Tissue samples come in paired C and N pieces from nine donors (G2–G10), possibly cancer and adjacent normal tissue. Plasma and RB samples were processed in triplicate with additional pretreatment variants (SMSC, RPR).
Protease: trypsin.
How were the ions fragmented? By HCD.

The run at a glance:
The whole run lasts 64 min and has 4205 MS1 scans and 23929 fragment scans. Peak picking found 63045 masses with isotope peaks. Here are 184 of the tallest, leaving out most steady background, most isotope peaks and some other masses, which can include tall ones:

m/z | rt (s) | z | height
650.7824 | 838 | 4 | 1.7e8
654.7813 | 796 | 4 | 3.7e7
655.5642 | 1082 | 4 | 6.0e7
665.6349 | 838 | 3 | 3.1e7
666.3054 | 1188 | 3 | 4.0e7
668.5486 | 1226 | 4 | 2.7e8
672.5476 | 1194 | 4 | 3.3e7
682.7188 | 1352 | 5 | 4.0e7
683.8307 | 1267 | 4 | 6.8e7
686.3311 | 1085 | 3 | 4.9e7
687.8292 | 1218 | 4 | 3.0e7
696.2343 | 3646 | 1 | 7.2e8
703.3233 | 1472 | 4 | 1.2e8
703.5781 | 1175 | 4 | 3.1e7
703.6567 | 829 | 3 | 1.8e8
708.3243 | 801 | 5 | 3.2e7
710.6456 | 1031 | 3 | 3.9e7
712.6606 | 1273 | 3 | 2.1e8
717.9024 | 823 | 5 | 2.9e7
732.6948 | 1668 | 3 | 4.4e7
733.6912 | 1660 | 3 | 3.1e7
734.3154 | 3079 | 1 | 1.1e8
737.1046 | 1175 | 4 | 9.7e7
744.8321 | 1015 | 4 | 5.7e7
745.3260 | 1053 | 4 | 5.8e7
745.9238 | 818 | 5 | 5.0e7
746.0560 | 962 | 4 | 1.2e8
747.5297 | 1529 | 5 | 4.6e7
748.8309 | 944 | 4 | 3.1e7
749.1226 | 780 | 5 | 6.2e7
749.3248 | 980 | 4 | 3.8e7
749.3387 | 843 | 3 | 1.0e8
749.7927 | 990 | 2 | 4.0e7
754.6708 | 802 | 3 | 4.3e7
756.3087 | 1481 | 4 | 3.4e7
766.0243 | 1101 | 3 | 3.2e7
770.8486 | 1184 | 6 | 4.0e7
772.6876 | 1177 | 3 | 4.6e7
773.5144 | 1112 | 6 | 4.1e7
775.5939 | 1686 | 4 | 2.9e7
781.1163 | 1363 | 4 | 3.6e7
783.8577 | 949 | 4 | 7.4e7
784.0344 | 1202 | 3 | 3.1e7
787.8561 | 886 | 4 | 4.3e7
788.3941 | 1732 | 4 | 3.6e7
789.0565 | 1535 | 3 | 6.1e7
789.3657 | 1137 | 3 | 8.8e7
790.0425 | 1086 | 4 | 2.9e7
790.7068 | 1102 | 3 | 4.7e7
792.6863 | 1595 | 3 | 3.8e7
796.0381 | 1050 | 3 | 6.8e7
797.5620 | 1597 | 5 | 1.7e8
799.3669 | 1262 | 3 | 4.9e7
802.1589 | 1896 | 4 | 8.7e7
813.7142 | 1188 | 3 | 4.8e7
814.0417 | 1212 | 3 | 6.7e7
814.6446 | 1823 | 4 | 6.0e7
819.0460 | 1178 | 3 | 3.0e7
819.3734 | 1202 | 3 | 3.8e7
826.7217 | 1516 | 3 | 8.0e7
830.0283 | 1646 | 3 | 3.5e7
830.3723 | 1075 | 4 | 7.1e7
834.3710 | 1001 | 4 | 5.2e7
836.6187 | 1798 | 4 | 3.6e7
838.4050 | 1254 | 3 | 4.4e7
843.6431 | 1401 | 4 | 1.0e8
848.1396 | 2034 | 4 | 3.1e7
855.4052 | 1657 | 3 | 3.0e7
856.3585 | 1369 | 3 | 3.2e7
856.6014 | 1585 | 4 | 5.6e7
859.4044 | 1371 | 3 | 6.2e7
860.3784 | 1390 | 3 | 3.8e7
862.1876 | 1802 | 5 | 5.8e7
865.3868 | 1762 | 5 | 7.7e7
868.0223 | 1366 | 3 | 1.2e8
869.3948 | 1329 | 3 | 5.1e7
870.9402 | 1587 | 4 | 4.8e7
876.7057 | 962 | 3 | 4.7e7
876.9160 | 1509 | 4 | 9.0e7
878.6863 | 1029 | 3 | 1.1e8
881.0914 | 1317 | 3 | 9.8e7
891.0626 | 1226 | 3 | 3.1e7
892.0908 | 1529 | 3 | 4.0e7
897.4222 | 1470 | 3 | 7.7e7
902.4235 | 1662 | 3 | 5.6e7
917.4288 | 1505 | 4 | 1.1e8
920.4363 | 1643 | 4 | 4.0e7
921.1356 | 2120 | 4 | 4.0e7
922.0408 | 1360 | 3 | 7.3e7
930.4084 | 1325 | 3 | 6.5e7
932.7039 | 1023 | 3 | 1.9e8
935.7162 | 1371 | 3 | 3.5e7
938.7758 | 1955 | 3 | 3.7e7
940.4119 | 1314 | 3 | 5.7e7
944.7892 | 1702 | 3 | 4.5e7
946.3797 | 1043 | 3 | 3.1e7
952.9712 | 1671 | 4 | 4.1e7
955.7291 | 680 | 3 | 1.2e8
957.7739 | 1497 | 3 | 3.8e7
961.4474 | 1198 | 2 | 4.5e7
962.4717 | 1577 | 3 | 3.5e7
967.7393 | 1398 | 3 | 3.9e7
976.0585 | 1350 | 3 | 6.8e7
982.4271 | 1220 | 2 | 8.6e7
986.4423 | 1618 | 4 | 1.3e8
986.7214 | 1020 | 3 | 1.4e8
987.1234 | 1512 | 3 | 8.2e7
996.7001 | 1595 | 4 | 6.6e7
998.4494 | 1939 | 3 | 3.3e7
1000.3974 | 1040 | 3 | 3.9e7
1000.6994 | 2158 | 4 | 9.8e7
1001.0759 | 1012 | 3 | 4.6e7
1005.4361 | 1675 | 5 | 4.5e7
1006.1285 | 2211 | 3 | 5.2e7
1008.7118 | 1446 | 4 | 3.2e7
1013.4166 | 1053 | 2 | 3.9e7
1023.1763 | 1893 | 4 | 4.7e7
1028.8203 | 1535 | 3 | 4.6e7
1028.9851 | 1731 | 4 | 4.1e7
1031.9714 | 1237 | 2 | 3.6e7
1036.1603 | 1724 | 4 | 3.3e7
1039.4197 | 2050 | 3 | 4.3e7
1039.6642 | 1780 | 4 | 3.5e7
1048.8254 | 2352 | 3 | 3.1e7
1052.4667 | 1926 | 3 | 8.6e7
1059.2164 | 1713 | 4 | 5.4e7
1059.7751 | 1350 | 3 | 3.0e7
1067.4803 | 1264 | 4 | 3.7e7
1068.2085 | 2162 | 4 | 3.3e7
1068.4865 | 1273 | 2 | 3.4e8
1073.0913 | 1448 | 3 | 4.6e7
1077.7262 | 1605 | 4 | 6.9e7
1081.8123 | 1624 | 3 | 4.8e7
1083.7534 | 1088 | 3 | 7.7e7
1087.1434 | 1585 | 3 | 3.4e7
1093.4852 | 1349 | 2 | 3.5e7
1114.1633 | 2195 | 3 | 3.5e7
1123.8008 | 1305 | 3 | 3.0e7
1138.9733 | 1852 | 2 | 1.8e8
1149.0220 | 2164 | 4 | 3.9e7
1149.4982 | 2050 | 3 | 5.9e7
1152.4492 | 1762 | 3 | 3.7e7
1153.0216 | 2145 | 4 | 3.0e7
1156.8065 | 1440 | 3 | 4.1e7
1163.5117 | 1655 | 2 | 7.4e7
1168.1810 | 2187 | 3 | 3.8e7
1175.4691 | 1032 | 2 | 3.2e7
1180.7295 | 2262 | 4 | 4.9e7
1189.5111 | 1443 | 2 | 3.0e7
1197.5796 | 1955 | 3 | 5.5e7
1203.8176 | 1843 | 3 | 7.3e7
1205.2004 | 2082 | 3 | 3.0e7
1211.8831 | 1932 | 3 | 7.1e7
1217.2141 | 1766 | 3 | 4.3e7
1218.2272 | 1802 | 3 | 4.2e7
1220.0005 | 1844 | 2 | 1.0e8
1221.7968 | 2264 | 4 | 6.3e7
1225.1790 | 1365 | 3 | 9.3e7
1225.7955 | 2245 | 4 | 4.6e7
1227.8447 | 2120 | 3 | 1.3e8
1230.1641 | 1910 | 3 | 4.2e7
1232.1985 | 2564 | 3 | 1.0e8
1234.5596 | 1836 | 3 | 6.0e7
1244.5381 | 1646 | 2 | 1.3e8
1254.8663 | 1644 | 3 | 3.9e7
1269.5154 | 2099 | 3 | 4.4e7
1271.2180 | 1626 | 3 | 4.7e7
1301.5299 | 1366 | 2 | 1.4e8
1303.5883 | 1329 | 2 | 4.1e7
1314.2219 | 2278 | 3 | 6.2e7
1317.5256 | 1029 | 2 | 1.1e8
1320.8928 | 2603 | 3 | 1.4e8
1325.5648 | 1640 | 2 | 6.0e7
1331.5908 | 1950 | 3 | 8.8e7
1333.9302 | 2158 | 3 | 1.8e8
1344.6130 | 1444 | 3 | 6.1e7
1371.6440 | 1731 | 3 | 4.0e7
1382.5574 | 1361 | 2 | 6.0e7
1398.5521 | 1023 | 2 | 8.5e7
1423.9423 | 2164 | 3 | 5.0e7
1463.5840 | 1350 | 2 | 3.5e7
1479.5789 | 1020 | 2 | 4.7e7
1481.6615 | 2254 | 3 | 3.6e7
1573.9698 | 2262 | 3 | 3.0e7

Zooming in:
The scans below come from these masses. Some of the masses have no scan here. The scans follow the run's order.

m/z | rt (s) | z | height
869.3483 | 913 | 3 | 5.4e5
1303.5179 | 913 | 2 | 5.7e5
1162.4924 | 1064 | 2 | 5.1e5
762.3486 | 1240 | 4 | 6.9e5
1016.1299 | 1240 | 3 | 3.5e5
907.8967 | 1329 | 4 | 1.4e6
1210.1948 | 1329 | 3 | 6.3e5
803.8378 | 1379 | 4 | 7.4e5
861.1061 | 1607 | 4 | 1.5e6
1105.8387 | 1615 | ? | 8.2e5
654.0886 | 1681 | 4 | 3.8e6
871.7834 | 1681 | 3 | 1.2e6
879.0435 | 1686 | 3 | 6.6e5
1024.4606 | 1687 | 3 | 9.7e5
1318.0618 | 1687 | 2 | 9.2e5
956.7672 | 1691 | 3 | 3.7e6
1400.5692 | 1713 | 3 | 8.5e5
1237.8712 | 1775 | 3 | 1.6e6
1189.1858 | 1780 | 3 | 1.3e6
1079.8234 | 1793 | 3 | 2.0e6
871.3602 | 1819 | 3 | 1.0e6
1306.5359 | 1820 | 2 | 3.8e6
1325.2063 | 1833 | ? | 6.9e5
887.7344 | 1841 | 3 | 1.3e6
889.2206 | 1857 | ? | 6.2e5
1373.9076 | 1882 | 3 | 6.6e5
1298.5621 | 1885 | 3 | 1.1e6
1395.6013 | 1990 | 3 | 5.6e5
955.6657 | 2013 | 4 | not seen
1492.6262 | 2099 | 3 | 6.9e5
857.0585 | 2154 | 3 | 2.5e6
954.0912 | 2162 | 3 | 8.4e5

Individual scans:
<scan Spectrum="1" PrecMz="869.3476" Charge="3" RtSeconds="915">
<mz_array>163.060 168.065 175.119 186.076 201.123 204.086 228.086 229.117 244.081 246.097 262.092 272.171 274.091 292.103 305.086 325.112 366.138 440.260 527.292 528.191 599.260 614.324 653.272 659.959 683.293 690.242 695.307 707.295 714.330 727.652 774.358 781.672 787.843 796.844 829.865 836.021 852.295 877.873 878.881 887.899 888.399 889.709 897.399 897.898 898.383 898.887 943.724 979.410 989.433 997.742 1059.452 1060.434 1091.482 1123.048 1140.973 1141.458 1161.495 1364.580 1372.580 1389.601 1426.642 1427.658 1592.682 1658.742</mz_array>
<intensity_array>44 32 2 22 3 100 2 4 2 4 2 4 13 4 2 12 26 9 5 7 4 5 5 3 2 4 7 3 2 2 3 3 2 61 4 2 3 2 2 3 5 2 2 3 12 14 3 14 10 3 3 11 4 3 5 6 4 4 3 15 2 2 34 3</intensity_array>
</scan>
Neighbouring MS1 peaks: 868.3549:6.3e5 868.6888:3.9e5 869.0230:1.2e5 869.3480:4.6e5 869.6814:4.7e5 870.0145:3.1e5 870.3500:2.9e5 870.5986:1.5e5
Sequence: VESGENC[Carbamidomethyl]SSPAPR with an N-glycan of about 1216 Da, composition not settled
How sure: highly likely, 90%
Matched peaks:
y1: 175.119
y2: 272.171
y4: 440.260
y5: 527.292
y6: 614.324
y7: 774.358
y8: 888.399
y11: 1161.495
b2: 229.117
a2: 201.123
oxonium HexNAc-2H2O: 168.065
oxonium HexNAc-H2O: 186.076
oxonium HexNAc: 204.086
oxonium HexHexNAc: 366.138
oxonium Hex2HexNAc: 528.191
Y2+++: 599.260
Y3+++: 653.272
Y0++: 695.307
Y4+++: 707.295
Y1++: 796.844
Y2++: 898.383
Y3++: 979.410
Y4++: 1060.434
Y5++: 1141.458
Y0: 1389.601
Y1: 1592.682
Y2++ 13C: 898.887

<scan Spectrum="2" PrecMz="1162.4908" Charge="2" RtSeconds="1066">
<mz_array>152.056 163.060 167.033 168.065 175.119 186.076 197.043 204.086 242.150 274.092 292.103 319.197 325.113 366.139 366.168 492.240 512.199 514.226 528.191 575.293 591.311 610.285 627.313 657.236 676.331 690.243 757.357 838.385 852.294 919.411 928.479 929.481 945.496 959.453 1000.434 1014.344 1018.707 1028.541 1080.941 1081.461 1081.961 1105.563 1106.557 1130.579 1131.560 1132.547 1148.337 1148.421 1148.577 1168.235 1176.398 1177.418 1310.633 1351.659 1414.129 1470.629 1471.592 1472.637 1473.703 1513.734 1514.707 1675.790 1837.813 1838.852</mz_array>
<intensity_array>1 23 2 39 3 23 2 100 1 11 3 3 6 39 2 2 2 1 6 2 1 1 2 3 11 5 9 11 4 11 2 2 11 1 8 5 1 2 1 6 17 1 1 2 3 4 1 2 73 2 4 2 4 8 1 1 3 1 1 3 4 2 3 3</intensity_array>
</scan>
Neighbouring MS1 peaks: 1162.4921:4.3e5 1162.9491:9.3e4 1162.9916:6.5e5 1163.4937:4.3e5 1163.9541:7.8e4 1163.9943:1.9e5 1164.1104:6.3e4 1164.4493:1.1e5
Sequence: DAVNNITAK plus an N-glycan near 1378 Da; its composition is open
How sure: highly likely, 90%
Matched peaks:
y3: 319.197
b5: 514.226
b6: 627.313
b6-NH3: 610.285
oxonium HexNAc-2H2O: 168.065
oxonium HexNAc-H2O: 186.076
oxonium HexNAc: 204.086
oxonium HexHexNAc: 366.139
oxonium Hex2HexNAc: 528.191
Y2++: 676.331
Y3++: 757.357
Y4++: 838.385
Y5++: 919.411
Y0: 945.496
Y1: 1148.577
Y2: 1351.659
Y3: 1513.734
Y4: 1675.790
Y5: 1837.813

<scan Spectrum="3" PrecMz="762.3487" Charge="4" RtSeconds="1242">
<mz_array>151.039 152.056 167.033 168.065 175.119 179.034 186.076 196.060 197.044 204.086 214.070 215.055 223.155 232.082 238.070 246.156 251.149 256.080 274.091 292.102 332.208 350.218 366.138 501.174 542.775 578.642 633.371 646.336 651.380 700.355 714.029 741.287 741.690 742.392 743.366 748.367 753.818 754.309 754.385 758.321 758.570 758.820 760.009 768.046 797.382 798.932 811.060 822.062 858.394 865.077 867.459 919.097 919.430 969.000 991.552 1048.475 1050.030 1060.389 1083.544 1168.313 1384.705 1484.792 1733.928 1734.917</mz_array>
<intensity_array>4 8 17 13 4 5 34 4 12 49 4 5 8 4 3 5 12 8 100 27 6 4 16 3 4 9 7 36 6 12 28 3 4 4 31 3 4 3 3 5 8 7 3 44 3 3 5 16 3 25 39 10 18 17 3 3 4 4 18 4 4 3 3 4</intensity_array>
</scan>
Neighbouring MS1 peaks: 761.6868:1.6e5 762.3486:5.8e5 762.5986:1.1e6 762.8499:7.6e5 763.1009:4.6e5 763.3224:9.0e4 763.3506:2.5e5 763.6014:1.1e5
Sequence: HLVTTVPKDPEAAEAR with O-linked sugar of composition HexNAc2Hex2NeuAc2 (+1312.455 Da) (unlocalised)
How sure: highly likely, 90%
Matched peaks:
y1: 175.119
y2: 246.156
y7: 743.366
y8: 858.394
y10: 1083.544
y13: 1384.705
y14++: 742.392
y15++: 798.932
b2: 251.149
b3: 350.218
b6: 651.380
b9: 991.552
b3-H2O: 332.208
b6-H2O: 633.371
a2: 223.155
oxonium HexNAc-2H2O: 168.065
oxonium HexNAc-H2O: 186.076
oxonium HexNAc: 204.086
oxonium NeuAc-H2O: 274.091
oxonium NeuAc: 292.102
oxonium HexHexNAc: 366.138
Y0+++: 578.642
Y1+++: 646.336
Y0++: 867.459
Y1++: 969.000
Y0: 1733.928
Y0 13C: 1734.917

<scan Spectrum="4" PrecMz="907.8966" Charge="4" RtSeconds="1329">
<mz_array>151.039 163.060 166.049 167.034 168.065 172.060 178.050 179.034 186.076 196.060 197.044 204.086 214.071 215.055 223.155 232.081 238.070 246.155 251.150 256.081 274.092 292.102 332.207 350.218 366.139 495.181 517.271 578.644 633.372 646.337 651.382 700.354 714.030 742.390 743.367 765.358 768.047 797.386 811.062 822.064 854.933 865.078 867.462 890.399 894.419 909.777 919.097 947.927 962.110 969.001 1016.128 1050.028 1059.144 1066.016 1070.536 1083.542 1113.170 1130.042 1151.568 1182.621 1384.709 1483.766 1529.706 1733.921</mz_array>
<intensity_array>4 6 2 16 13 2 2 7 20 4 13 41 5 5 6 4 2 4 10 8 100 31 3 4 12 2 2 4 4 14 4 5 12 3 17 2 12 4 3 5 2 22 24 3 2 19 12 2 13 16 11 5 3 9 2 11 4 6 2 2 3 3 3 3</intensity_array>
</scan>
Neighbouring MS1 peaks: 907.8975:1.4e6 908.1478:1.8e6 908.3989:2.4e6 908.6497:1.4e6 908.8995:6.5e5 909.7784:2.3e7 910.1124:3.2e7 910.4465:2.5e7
Sequence: HLVTTVPKDPEAAEAR plus O-linked sugar of composition HexNAc2Hex2NeuAc4 (+1894.646 Da), site not determined
How sure: highly likely, 90%
Matched peaks:
y2: 246.155
y5: 517.271
y7: 743.367
y10: 1083.542
y13: 1384.709
y14: 1483.766
y14++: 742.390
b2: 251.150
b3: 350.218
b6: 651.382
b3-H2O: 332.207
b6-H2O: 633.372
a2: 223.155
oxonium HexNAc-2H2O: 168.065
oxonium HexNAc-H2O: 186.076
oxonium HexNAc: 204.086
oxonium NeuAc-H2O: 274.092
oxonium NeuAc: 292.102
oxonium HexHexNAc: 366.139
Y0+++: 578.644
Y1+++: 646.337
Y0++: 867.462
Y1++: 969.001
Y0: 1733.921

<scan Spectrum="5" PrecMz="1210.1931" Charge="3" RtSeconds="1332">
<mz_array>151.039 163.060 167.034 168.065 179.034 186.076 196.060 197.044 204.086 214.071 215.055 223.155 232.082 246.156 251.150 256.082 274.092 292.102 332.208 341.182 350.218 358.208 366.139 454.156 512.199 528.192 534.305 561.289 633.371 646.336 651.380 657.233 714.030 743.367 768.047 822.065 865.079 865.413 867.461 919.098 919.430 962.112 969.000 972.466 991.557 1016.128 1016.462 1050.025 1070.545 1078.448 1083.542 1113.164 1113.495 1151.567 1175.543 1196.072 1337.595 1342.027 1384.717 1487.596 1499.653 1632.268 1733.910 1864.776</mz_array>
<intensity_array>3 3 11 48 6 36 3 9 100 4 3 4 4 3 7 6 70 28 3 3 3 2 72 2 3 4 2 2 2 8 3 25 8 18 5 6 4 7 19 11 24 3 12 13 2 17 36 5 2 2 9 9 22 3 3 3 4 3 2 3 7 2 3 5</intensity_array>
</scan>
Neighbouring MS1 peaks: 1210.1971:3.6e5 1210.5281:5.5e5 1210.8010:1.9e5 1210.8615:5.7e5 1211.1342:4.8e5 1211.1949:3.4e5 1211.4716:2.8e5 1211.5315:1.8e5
Sequence: unidentified

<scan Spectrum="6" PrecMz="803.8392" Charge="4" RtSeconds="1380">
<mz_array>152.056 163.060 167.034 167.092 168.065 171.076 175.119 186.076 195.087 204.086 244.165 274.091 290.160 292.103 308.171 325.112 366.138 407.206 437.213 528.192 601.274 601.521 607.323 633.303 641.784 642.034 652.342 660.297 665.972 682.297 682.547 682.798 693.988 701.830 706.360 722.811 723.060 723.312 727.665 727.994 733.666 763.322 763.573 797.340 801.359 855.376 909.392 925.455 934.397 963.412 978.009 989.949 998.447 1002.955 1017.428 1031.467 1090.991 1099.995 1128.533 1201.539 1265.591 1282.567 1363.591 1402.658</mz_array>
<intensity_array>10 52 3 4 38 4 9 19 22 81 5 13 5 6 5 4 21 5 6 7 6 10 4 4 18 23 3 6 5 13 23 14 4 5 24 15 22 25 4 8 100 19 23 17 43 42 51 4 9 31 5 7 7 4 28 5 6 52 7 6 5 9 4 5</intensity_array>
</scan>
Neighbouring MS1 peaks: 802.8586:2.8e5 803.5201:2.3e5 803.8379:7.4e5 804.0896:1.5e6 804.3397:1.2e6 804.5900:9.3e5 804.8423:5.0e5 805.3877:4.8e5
Sequence: HGLESASDHHGNFSITMR, glycosylated (about 1216 Da of glycan, composition uncertain)
How sure: highly likely, 90%
Matched peaks:
y1: 175.119
y3: 407.206
y5: 607.323
y8: 925.455
y16+++: 601.274
b2: 195.087
b3: 308.171
b4: 437.213
b8: 797.340
b9: 934.397
b3-H2O: 290.160
a2: 167.092
oxonium HexNAc-2H2O: 168.065
oxonium HexNAc-H2O: 186.076
oxonium HexNAc: 204.086
oxonium HexHexNAc: 366.138
oxonium Hex2HexNAc: 528.192
Y3++++: 641.784
Y0+++: 665.972
Y4++++: 682.297
Y5++++: 722.811
Y1+++: 733.666
Y2+++: 801.359
Y3+++: 855.376
Y4+++: 909.392
Y5+++: 963.412
Y0++: 998.447
Y1++: 1099.995
Y2++: 1201.539
Y3++: 1282.567
Y4++: 1363.591
Y3++++ 13C: 642.034
Y4++++ 13C: 682.547
Y4++++ 13C2: 682.798
Y5++++ 13C: 723.060
Y5++++ 13C2: 723.312

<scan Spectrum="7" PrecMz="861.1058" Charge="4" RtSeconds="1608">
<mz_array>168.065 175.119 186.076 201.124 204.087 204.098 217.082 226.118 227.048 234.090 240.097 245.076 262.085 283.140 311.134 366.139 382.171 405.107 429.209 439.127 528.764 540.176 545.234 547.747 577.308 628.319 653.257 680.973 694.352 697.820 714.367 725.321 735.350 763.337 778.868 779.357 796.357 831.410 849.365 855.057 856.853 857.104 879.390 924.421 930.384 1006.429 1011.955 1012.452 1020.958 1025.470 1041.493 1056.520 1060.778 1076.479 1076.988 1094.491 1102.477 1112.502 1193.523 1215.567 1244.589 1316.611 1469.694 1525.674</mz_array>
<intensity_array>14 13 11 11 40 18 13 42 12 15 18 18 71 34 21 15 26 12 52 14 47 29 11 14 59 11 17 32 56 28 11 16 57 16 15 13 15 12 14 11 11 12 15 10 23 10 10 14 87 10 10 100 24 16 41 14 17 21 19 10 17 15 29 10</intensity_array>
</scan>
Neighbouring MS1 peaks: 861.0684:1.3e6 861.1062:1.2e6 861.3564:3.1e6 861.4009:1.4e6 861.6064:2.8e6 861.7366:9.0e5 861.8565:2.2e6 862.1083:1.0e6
Sequence: TC[Carbamidomethyl]YDIDEC[Carbamidomethyl]SEQPSVC[Carbamidomethyl]GSHTIC[Carbamidomethyl]NNHPGTFR
How sure: highly likely, 90%
Matched peaks:
y1: 175.119
y5: 577.308
y6: 714.367
y9: 1102.477
y10: 1215.567
y11: 1316.611
y15++: 879.390
y18++: 1020.958
y18+++: 680.973
y24+++: 930.384
y26+++: 1006.429
y27+++: 1060.778
b2: 262.085
b4: 540.176
b5: 653.257
y18-H2O++: 1011.955
y18-NH3++: 1012.452
y19-NH3++: 1076.479
a2: 234.090
parent-NH3++++: 856.853
DEC[Carbamidomethyl] internal: 405.107
C[Carbamidomethyl]YD internal: 439.127
parent-NH3++++ 13C: 857.104
Likely interfering peptide: QQAAYYAQTSPQGMPQHPPAPQGQ (3+, m/z 861.07): y2 204.098, y4 429.209, y7 694.352, b6 725.321, b7 796.357, y8 831.410, b8 924.421, b9 1025.470, y10 1056.520, b10 1112.502, y12 1244.589, y14 1469.694, b14 1525.674

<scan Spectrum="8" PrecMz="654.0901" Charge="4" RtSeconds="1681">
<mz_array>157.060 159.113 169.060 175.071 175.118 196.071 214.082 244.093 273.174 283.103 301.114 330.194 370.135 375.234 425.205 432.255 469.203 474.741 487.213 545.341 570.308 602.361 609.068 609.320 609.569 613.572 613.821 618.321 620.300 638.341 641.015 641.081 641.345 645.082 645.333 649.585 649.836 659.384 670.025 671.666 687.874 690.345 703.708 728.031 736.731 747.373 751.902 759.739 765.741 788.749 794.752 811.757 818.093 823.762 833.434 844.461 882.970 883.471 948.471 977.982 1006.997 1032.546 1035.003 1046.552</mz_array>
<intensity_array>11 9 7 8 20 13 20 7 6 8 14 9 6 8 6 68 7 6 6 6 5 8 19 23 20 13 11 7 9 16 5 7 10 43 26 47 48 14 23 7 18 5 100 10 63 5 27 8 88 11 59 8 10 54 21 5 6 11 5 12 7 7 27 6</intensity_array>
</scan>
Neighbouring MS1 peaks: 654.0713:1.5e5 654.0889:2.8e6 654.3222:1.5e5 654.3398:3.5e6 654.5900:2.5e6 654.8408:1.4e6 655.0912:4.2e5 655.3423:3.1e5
Sequence: GSSSSVTSRVYQVSRTSGGAGGLGSLR
How sure: almost certain, 99%
Matched peaks:
y1: 175.118
y3: 375.234
y4: 432.255
y5: 545.341
y5++: 273.174
y6: 602.361
y7: 659.384
y7++: 330.194
y10: 844.461
y12: 1032.546
y14++: 638.341
y15++: 687.874
y16++: 751.902
y17++: 833.434
y18++: 882.970
y19+++: 641.015
y20+++: 670.025
y21+++: 703.708
y22+++: 736.731
y23+++: 765.741
y24+++: 794.752
y25+++: 823.762
b9++: 425.205
b10: 948.471
b10++: 474.741
b12++: 620.300
b20++: 977.982
b22++: 1035.003
b23+++: 728.031
y21-NH3++: 1046.552
b3-H2O: 214.082
b4-H2O: 301.114
b6-H2O: 487.213
parent-H2O++++: 649.585
parent-NH3++++: 649.836
SS-H2O internal: 157.060
SS internal: 175.071
y19+++ 13C: 641.345
y18++ 13C: 883.471

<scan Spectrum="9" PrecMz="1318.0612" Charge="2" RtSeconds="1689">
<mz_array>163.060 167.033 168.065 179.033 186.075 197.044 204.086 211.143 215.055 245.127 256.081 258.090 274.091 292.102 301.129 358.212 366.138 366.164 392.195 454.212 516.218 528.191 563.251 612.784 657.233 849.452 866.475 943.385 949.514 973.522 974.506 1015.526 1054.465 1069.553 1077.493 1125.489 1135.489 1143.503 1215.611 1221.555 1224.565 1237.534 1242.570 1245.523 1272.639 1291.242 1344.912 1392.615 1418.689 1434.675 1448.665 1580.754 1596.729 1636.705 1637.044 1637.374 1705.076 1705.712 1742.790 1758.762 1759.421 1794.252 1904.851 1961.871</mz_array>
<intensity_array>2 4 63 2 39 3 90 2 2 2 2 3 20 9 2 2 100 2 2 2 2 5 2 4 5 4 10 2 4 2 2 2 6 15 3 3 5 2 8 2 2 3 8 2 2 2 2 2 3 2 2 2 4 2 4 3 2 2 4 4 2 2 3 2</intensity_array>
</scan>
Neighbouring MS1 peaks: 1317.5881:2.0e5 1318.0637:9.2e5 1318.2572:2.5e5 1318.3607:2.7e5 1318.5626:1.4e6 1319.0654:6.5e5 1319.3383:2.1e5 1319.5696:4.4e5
Sequence: LPFFTNK, glycosylated (about 1769 Da of glycan, composition uncertain)
How sure: highly likely, 90%
Matched peaks:
b2: 211.143
b3: 358.212
oxonium HexNAc-2H2O: 168.065
oxonium HexNAc-H2O: 186.075
oxonium HexNAc: 204.086
oxonium HexHexNAc: 366.138
oxonium Hex2HexNAc: 528.191
Y0: 866.475
Y1: 1069.553
Y1+Fuc: 1215.611
Y2: 1272.639
Y2+Fuc: 1418.689
Y3: 1434.675
Y4: 1596.729
Y5: 1758.762
PF internal: 245.127
PFF internal: 392.195

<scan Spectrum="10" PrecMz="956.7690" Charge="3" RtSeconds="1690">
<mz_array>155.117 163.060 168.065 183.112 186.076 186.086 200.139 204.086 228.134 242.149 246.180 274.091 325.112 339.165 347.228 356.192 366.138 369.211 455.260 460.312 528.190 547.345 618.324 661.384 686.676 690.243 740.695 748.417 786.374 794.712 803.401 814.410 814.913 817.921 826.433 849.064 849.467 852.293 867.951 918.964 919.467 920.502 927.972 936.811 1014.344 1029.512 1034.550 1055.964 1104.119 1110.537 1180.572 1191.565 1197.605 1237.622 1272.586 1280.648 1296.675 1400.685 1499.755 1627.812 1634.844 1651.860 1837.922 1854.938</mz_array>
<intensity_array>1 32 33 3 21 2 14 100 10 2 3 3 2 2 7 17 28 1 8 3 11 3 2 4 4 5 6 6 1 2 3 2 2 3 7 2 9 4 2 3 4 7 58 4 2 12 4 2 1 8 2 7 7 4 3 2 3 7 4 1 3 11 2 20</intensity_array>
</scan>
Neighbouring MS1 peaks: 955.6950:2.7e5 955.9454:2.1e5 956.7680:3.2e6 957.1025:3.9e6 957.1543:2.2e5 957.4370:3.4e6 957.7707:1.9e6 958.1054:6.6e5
Sequence: NLQVYN[Glycan:HexNAc2Hex5]ATSNSLTVK
How sure: highly likely, 90%
Matched peaks:
y2: 246.180
y3: 347.228
y4: 460.312
y5: 547.345
y6: 661.384
y7: 748.417
y8: 849.467
y9: 920.502
y10: 1034.550
y11: 1197.605
y12: 1296.675
b2: 228.134
b3: 356.192
b4: 455.260
b5: 618.324
b7: 803.401
y11-NH3: 1180.572
b3-NH3: 339.165
b7-NH3: 786.374
a2: 200.139
oxonium HexNAc-2H2O: 168.065
oxonium HexNAc-H2O: 186.076
oxonium HexNAc: 204.086
oxonium HexHexNAc: 366.138
oxonium Hex2HexNAc: 528.190
Y2+++: 686.676
Y3+++: 740.695
Y4+++: 794.712
Y0++: 826.433
Y1++: 927.972
Y2++: 1029.512
Y3++: 1110.537
Y4++: 1191.565
Y5++: 1272.586
Y0: 1651.860
Y1: 1854.938
NA internal: 186.086
LQ internal: 242.149

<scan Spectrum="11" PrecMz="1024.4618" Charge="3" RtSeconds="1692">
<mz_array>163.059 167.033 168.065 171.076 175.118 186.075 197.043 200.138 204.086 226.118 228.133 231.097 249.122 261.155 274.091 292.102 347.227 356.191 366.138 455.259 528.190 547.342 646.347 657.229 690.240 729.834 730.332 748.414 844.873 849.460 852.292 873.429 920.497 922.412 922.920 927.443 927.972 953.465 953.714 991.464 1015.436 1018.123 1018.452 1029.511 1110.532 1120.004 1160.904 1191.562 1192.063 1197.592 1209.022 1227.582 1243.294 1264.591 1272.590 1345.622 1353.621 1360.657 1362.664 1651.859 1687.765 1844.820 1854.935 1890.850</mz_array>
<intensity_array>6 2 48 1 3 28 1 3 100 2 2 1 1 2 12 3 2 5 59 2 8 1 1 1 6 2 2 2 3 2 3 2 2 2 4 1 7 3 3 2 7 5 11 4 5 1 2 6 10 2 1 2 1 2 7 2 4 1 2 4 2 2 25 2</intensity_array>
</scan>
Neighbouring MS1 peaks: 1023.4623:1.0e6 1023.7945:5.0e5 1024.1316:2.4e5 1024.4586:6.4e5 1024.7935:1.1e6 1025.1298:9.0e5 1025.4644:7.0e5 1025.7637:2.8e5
Sequence: NLQVYNATSNSLTVK plus an N-glycan near 1420 Da; its composition is open
How sure: highly likely, 90%
Matched peaks:
y3: 347.227
y5: 547.342
y7: 748.414
y8: 849.460
y9: 920.497
y11: 1197.592
b2: 228.133
b3: 356.191
b4: 455.259
a2: 200.138
oxonium HexNAc-2H2O: 168.065
oxonium HexNAc-H2O: 186.075
oxonium HexNAc: 204.086
oxonium HexHexNAc: 366.138
oxonium Hex2HexNAc: 528.190
Y1++: 927.972
Y2++: 1029.511
Y3++: 1110.532
Y4++: 1191.562
Y5++: 1272.590
Y0: 1651.859
Y1: 1854.935
Y4++ 13C: 1192.063

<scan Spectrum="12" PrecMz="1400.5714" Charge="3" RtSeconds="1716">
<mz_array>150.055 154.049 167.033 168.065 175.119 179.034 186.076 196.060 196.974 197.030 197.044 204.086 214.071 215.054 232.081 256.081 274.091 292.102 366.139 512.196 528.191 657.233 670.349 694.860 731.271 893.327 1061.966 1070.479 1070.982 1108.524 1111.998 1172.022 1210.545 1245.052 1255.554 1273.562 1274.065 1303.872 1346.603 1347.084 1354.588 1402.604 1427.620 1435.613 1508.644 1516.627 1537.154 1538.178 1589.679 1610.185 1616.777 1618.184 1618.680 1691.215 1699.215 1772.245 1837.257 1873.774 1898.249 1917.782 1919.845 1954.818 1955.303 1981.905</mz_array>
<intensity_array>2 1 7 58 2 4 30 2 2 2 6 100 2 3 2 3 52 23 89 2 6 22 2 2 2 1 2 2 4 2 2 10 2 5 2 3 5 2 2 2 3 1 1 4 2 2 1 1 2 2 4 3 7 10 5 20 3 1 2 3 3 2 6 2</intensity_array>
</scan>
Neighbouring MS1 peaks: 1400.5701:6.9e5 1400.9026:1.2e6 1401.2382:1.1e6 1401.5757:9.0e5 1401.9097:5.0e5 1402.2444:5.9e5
Sequence: no reliable match

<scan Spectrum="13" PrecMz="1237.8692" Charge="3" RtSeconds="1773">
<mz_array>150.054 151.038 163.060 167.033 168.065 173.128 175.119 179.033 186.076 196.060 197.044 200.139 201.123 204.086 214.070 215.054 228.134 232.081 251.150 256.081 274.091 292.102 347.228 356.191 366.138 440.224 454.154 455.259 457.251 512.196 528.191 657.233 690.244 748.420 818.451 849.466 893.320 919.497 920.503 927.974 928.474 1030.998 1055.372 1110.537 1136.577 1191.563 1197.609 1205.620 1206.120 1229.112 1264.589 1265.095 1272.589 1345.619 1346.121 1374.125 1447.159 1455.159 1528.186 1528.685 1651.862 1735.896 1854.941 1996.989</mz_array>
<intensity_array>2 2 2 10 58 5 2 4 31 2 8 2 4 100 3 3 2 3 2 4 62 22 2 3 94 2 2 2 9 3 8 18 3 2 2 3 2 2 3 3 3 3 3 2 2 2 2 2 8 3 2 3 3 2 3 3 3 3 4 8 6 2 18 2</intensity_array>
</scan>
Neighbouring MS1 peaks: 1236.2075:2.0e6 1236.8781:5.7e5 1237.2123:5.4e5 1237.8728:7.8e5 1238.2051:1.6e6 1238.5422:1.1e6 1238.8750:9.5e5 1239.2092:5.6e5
Sequence: NLQVYN[Glycan:HexNAc4Hex5Fuc1NeuAc1]ATSNSLTVK
How sure: highly likely, 90%
Matched peaks:
y3: 347.228
y7: 748.420
y8: 849.466
y9: 920.503
y11: 1197.609
b2: 228.134
b3: 356.191
b4: 455.259
a2: 200.139
oxonium HexNAc-2H2O: 168.065
oxonium HexNAc-H2O: 186.076
oxonium HexNAc: 204.086
oxonium NeuAc-H2O: 274.091
oxonium NeuAc: 292.102
oxonium HexHexNAc: 366.138
oxonium HexHexNAcFuc: 512.196
oxonium Hex2HexNAc: 528.191
oxonium HexHexNAcNeuAc: 657.233
Y1++: 927.974
Y3++: 1110.537
Y4++: 1191.563
Y5++: 1272.589
Y0: 1651.862
Y1: 1854.941
SL-CO internal: 173.128
SL internal: 201.123
Y1++ 13C: 928.474

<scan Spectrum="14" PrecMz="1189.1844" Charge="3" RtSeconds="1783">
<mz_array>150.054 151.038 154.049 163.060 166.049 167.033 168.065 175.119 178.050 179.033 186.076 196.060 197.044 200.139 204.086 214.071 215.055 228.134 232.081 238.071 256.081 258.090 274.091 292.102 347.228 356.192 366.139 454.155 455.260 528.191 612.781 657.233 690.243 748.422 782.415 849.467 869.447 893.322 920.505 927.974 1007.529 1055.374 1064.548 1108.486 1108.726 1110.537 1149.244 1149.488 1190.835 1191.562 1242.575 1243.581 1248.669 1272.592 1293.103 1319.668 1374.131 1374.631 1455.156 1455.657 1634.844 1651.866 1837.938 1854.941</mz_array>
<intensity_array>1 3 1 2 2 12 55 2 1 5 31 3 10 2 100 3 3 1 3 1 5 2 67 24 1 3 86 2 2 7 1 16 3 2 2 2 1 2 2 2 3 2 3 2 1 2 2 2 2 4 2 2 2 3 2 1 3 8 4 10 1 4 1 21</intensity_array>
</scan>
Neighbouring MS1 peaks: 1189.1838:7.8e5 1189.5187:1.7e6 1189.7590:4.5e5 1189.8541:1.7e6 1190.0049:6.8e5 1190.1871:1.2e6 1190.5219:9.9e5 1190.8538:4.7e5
Sequence: NLQVYN[Glycan:HexNAc4Hex5NeuAc1]ATSNSLTVK
How sure: highly likely, 90%
Matched peaks:
y3: 347.228
y7: 748.422
y8: 849.467
y9: 920.505
b2: 228.134
b3: 356.192
b4: 455.260
a2: 200.139
oxonium HexNAc-2H2O: 168.065
oxonium HexNAc-H2O: 186.076
oxonium HexNAc: 204.086
oxonium NeuAc-H2O: 274.091
oxonium NeuAc: 292.102
oxonium HexHexNAc: 366.139
oxonium Hex2HexNAc: 528.191
oxonium HexHexNAcNeuAc: 657.233
Y1++: 927.974
Y3++: 1110.537
Y4++: 1191.562
Y5++: 1272.592
Y0: 1651.866
Y1: 1854.941

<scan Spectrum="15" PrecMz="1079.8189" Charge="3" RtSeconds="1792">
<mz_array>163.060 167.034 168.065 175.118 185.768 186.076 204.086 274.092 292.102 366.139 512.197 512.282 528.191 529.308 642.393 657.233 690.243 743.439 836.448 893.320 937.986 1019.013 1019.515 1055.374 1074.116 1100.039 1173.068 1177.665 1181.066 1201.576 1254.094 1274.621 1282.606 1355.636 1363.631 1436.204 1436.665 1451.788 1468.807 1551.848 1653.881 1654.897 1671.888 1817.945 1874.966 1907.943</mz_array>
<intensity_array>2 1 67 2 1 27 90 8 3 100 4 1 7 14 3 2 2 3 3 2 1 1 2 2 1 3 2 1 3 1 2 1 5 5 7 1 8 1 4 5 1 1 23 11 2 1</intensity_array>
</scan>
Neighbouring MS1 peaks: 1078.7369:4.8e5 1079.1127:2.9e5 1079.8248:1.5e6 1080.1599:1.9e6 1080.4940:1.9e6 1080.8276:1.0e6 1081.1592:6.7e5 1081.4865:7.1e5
Sequence: VEAAQNLTLPGSLR carrying about 1769 Da of N-glycan of unsettled composition
How sure: highly likely, 90%
Matched peaks:
y1: 175.118
y5: 529.308
y6: 642.393
y7: 743.439
y5-NH3: 512.282
oxonium HexNAc-2H2O: 168.065
oxonium HexNAc-H2O: 186.076
oxonium HexNAc: 204.086
oxonium HexHexNAc: 366.139
oxonium HexHexNAcFuc: 512.197
oxonium Hex2HexNAc: 528.191
Y1++: 836.448
Y2++: 937.986
Y3++: 1019.013
Y4++: 1100.039
Y5++: 1181.066
Y0: 1468.807
Y1: 1671.888
Y1+Fuc: 1817.945
Y2: 1874.966
Y3++ 13C: 1019.515

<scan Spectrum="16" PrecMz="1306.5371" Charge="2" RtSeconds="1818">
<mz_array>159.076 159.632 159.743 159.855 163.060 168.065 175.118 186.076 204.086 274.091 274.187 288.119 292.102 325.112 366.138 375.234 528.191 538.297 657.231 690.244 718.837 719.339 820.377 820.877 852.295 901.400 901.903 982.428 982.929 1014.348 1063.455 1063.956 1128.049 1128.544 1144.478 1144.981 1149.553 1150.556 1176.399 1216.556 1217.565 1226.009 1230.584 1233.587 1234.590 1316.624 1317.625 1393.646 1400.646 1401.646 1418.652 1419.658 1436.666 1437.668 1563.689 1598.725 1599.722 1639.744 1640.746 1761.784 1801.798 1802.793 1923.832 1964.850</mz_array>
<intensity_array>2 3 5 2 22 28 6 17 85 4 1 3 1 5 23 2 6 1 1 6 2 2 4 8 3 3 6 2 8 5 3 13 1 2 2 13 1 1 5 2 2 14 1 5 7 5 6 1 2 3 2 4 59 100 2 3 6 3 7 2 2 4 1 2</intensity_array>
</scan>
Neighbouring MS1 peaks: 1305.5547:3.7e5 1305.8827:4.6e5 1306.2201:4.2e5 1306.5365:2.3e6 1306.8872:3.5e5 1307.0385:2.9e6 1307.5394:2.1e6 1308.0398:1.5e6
Sequence: SAEFFNYTVR carrying about 1378 Da of N-glycan of unsettled composition
How sure: highly likely, 90%
Matched peaks:
y1: 175.118
y2: 274.187
y3: 375.234
y4: 538.297
b2: 159.076
b3: 288.119
y9-H2O: 1128.544
oxonium HexNAc-2H2O: 168.065
oxonium HexNAc-H2O: 186.076
oxonium HexNAc: 204.086
oxonium HexHexNAc: 366.138
oxonium Hex2HexNAc: 528.191
Y1++: 718.837
Y2++: 820.377
Y3++: 901.400
Y4++: 982.428
Y5++: 1063.455
Y0: 1233.587
Y1: 1436.666
Y2: 1639.744
Y3: 1801.798
Y1++ 13C: 719.339
Y3++ 13C: 901.903
Y0 13C: 1234.590
Y1 13C: 1437.668

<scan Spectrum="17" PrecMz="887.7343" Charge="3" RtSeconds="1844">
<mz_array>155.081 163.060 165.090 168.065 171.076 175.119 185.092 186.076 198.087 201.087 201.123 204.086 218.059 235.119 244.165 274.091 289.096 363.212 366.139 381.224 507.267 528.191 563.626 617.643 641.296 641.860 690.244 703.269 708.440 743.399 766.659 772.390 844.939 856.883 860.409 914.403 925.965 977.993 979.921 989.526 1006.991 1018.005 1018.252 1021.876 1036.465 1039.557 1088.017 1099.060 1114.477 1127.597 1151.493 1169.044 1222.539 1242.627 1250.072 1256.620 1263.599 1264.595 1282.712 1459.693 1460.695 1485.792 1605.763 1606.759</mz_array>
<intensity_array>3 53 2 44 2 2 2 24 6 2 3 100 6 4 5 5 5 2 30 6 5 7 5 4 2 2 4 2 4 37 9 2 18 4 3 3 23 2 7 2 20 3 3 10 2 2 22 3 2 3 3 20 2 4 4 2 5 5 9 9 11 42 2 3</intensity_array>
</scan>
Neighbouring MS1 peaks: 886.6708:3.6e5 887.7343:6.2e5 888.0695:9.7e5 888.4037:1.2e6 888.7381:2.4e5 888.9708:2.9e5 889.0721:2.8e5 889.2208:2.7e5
Sequence: AEFN[Glycan:HexNAc2Hex6]ITLIHPK
How sure: highly likely, 90%
Matched peaks:
y2: 244.165
y3: 381.224
y6: 708.440
b2: 201.087
b9: 1039.557
y3-H2O: 363.212
b7-NH3: 772.390
oxonium HexNAc-2H2O: 168.065
oxonium HexNAc-H2O: 186.076
oxonium HexNAc: 204.086
oxonium HexHexNAc: 366.139
oxonium Hex2HexNAc: 528.191
Y2+++: 563.626
Y3+++: 617.643
Y0++: 641.860
Y1++: 743.399
Y2++: 844.939
Y3++: 925.965
Y4++: 1006.991
Y5++: 1088.017
Y0: 1282.712
Y1: 1485.792
HP internal: 235.119

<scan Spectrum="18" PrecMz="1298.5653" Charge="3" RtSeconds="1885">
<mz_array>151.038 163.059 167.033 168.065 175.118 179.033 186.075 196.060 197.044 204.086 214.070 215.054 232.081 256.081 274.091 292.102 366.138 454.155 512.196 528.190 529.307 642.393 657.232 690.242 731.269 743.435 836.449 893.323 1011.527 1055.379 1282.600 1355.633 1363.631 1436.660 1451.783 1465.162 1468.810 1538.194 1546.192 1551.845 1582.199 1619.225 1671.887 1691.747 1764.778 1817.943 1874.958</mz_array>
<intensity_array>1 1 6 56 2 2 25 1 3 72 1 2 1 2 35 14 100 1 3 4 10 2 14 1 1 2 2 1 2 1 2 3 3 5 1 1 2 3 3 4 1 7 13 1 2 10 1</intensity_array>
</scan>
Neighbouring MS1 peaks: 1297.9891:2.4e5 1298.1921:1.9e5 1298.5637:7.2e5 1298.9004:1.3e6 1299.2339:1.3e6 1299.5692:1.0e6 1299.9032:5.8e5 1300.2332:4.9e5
Sequence: VEAAQN[Glycan:HexNAc5Hex6Fuc1NeuAc1]LTLPGSLR
How sure: highly likely, 90%
Matched peaks:
y1: 175.118
y5: 529.307
y6: 642.393
y7: 743.435
oxonium HexNAc-2H2O: 168.065
oxonium HexNAc-H2O: 186.075
oxonium HexNAc: 204.086
oxonium NeuAc-H2O: 274.091
oxonium NeuAc: 292.102
oxonium HexHexNAc: 366.138
oxonium HexHexNAcFuc: 512.196
oxonium Hex2HexNAc: 528.190
oxonium HexHexNAcNeuAc: 657.232
Y1++: 836.449
Y0: 1468.810
Y1: 1671.887
Y1+Fuc: 1817.943
Y2: 1874.958

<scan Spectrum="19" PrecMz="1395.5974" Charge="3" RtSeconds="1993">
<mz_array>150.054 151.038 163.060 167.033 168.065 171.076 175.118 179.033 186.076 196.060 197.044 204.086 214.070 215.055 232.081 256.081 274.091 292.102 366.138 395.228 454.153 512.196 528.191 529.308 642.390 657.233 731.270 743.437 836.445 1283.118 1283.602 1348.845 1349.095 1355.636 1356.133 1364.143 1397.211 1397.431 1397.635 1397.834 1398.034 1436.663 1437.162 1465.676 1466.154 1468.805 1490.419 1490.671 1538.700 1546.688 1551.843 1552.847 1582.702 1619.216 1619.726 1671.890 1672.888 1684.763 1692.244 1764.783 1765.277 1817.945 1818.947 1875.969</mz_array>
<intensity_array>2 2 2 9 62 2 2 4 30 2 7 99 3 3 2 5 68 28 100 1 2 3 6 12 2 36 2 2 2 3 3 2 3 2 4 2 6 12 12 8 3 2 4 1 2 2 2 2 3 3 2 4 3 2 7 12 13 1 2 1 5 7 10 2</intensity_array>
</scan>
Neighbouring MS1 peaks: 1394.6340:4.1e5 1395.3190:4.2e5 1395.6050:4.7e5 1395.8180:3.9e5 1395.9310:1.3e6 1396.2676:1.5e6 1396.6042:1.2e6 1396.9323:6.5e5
Sequence: VEAAQN[Glycan:HexNAc5Hex6Fuc1NeuAc2]LTLPGSLR
How sure: highly likely, 90%
Matched peaks:
y1: 175.118
y5: 529.308
y6: 642.390
y7: 743.437
oxonium HexNAc-2H2O: 168.065
oxonium HexNAc-H2O: 186.076
oxonium HexNAc: 204.086
oxonium NeuAc-H2O: 274.091
oxonium NeuAc: 292.102
oxonium HexHexNAc: 366.138
oxonium HexHexNAcFuc: 512.196
oxonium Hex2HexNAc: 528.191
oxonium HexHexNAcNeuAc: 657.233
Y1++: 836.445
Y0: 1468.805
Y1: 1671.890
Y1+Fuc: 1817.945
Y1 13C: 1672.888
Y1+Fuc 13C: 1818.947

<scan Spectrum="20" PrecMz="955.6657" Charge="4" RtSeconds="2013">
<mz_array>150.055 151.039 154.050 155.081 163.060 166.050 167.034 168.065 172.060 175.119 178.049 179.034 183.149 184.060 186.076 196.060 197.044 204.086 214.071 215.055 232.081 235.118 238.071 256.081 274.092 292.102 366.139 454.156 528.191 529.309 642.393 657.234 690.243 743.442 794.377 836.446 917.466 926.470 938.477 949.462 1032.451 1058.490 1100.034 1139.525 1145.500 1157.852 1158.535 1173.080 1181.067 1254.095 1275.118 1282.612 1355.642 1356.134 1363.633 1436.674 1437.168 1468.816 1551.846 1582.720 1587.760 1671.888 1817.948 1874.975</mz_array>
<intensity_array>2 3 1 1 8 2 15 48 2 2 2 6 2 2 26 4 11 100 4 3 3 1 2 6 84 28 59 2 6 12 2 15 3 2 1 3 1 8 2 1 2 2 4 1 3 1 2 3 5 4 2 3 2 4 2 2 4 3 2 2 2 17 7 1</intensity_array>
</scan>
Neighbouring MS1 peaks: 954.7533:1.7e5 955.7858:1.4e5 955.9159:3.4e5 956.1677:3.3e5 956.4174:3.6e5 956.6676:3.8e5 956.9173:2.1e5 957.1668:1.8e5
Sequence: VEAAQN[Glycan:HexNAc4Hex5Fuc1NeuAc2]LTLPGSLR
How sure: highly likely, 90%
Matched peaks:
y1: 175.119
y5: 529.309
y6: 642.393
y7: 743.442
oxonium HexNAc-2H2O: 168.065
oxonium HexNAc-H2O: 186.076
oxonium HexNAc: 204.086
oxonium NeuAc-H2O: 274.092
oxonium NeuAc: 292.102
oxonium HexHexNAc: 366.139
oxonium Hex2HexNAc: 528.191
oxonium HexHexNAcNeuAc: 657.234
Y1++: 836.446
Y4++: 1100.034
Y5++: 1181.067
Y0: 1468.816
Y1: 1671.888
Y1+Fuc: 1817.948
Y2: 1874.975
PG internal: 155.081

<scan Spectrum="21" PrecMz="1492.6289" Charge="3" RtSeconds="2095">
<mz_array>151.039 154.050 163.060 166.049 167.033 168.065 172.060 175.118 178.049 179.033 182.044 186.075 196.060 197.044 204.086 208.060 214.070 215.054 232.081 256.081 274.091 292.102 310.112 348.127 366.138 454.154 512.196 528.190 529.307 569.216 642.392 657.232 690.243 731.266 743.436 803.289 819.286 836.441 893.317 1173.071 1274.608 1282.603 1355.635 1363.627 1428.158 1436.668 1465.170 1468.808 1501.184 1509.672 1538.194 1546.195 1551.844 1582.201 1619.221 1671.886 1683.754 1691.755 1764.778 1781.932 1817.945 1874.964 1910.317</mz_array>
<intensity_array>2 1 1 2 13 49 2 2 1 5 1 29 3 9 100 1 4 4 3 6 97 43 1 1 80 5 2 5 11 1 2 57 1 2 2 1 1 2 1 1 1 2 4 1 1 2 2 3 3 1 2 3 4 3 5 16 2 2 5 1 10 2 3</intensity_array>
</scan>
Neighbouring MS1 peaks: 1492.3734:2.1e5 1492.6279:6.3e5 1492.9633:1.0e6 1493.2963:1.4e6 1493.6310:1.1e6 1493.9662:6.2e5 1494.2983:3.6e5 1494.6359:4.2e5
Sequence: VEAAQN[Glycan:HexNAc5Hex6Fuc1NeuAc3]LTLPGSLR
How sure: highly likely, 90%
Matched peaks:
y1: 175.118
y5: 529.307
y6: 642.392
y7: 743.436
oxonium HexNAc-2H2O: 168.065
oxonium HexNAc-H2O: 186.075
oxonium HexNAc: 204.086
oxonium NeuAc-H2O: 274.091
oxonium NeuAc: 292.102
oxonium HexHexNAc: 366.138
oxonium HexHexNAcFuc: 512.196
oxonium Hex2HexNAc: 528.190
oxonium HexHexNAcNeuAc: 657.232
Y1++: 836.441
Y0: 1468.808
Y1: 1671.886
Y1+Fuc: 1817.945
Y2: 1874.964

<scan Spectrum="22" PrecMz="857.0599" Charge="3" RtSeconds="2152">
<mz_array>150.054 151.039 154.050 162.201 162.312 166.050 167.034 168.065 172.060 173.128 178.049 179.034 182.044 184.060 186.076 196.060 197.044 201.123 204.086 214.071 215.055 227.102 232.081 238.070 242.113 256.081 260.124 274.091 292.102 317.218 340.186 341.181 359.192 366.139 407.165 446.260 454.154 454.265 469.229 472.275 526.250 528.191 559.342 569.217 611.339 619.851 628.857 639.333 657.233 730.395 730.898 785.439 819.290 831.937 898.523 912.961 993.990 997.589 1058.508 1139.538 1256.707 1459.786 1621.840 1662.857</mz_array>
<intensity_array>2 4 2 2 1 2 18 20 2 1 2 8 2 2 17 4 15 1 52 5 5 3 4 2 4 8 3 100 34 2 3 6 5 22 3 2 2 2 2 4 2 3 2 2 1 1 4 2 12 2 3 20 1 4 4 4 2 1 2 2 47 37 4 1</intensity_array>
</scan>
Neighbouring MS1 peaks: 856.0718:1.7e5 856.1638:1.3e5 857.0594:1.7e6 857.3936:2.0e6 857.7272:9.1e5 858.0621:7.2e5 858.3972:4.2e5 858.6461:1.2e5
Sequence: SATVIPEIEGIK and O-linked sugar of composition HexNAc2Hex2NeuAc2 (+1312.455 Da), position not fixed by the fragments
How sure: highly likely, 90%
Matched peaks:
y3: 317.218
y4: 446.260
y5: 559.342
y7: 785.439
y8: 898.523
y9: 997.589
b3: 260.124
b4: 359.192
b5: 472.275
b3-H2O: 242.113
b4-H2O: 341.181
b5-H2O: 454.265
oxonium HexNAc-2H2O: 168.065
oxonium HexNAc-H2O: 186.076
oxonium HexNAc: 204.086
oxonium NeuAc-H2O: 274.091
oxonium NeuAc: 292.102
oxonium HexHexNAc: 366.139
oxonium Hex2HexNAc: 528.191
Y0++: 628.857
oxonium HexHexNAcNeuAc: 657.233
Y1++: 730.395
Y0: 1256.707
Y1: 1459.786
TV-CO internal: 173.128
TV internal: 201.123
PE internal: 227.102
IPE internal: 340.186
PEIE internal: 469.229
PEIEG internal: 526.250
PEIEGI internal: 639.333
Y1++ 13C: 730.898

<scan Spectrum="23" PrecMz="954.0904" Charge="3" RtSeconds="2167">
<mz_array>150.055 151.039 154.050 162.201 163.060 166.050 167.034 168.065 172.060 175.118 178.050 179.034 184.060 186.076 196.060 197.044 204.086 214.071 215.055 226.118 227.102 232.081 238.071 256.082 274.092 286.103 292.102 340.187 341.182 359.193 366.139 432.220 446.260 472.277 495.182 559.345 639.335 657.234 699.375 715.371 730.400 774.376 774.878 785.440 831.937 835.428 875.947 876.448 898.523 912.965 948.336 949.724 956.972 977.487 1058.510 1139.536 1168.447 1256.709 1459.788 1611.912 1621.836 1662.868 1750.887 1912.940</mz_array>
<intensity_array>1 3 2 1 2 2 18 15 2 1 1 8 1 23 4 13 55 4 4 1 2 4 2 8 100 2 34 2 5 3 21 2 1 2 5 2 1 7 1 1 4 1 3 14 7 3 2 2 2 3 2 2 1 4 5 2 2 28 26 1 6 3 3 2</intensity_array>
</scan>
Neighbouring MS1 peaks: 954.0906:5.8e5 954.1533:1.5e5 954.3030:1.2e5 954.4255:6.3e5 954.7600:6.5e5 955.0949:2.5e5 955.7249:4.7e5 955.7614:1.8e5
Sequence: none found

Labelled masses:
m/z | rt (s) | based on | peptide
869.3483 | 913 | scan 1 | VESGENC[Carbamidomethyl]SSPAPR carrying about 1216 Da of N-glycan of unsettled composition
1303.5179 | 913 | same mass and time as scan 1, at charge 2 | VESGENC[Carbamidomethyl]SSPAPR, glycosylated (about 1216 Da of glycan, composition uncertain)
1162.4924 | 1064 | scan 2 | DAVNNITAK plus an N-glycan near 1378 Da; its composition is open
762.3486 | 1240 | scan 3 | HLVTTVPKDPEAAEAR + O-linked sugar of composition HexNAc2Hex2NeuAc2 (+1312.455 Da) (site open)
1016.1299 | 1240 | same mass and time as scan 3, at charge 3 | HLVTTVPKDPEAAEAR and O-linked sugar of composition HexNAc2Hex2NeuAc2 (+1312.455 Da), position not fixed by the fragments
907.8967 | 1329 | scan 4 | HLVTTVPKDPEAAEAR with O-linked sugar of composition HexNAc2Hex2NeuAc4 (+1894.646 Da); the site is not settled
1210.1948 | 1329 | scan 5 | unknown
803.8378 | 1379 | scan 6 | HGLESASDHHGNFSITMR, glycosylated (about 1216 Da of glycan, composition uncertain)
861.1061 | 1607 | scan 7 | TC[Carbamidomethyl]YDIDEC[Carbamidomethyl]SEQPSVC[Carbamidomethyl]GSHTIC[Carbamidomethyl]NNHPGTFR
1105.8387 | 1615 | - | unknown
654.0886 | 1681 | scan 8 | GSSSSVTSRVYQVSRTSGGAGGLGSLR
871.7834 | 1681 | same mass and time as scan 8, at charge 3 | GSSSSVTSRVYQVSRTSGGAGGLGSLR
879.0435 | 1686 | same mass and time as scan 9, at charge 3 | LPFFTNK, glycosylated (about 1769 Da of glycan, composition uncertain)
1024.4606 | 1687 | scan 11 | NLQVYNATSNSLTVK carrying about 1420 Da of N-glycan of unsettled composition
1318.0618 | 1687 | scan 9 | LPFFTNK plus an N-glycan near 1769 Da; its composition is open
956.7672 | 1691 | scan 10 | NLQVYN[Glycan:HexNAc2Hex5]ATSNSLTVK
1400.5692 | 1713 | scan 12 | unknown
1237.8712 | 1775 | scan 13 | NLQVYN[Glycan:HexNAc4Hex5Fuc1NeuAc1]ATSNSLTVK
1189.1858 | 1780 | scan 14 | NLQVYN[Glycan:HexNAc4Hex5NeuAc1]ATSNSLTVK
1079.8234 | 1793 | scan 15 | VEAAQNLTLPGSLR with an N-glycan of about 1769 Da, composition not settled
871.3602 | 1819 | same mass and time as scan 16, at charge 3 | SAEFFNYTVR with an N-glycan of about 1378 Da, composition not settled
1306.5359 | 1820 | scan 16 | SAEFFNYTVR with an N-glycan of about 1378 Da, composition not settled
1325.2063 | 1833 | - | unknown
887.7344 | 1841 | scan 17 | AEFN[Glycan:HexNAc2Hex6]ITLIHPK
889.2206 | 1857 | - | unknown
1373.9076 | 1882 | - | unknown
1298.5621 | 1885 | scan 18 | VEAAQN[Glycan:HexNAc5Hex6Fuc1NeuAc1]LTLPGSLR
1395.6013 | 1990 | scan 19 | VEAAQN[Glycan:HexNAc5Hex6Fuc1NeuAc2]LTLPGSLR
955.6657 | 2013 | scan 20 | VEAAQN[Glycan:HexNAc4Hex5Fuc1NeuAc2]LTLPGSLR
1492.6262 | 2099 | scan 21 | VEAAQN[Glycan:HexNAc5Hex6Fuc1NeuAc3]LTLPGSLR
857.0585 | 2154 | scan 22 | SATVIPEIEGIK + O-linked sugar of composition HexNAc2Hex2NeuAc2 (+1312.455 Da) (site open)
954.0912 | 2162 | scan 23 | unknown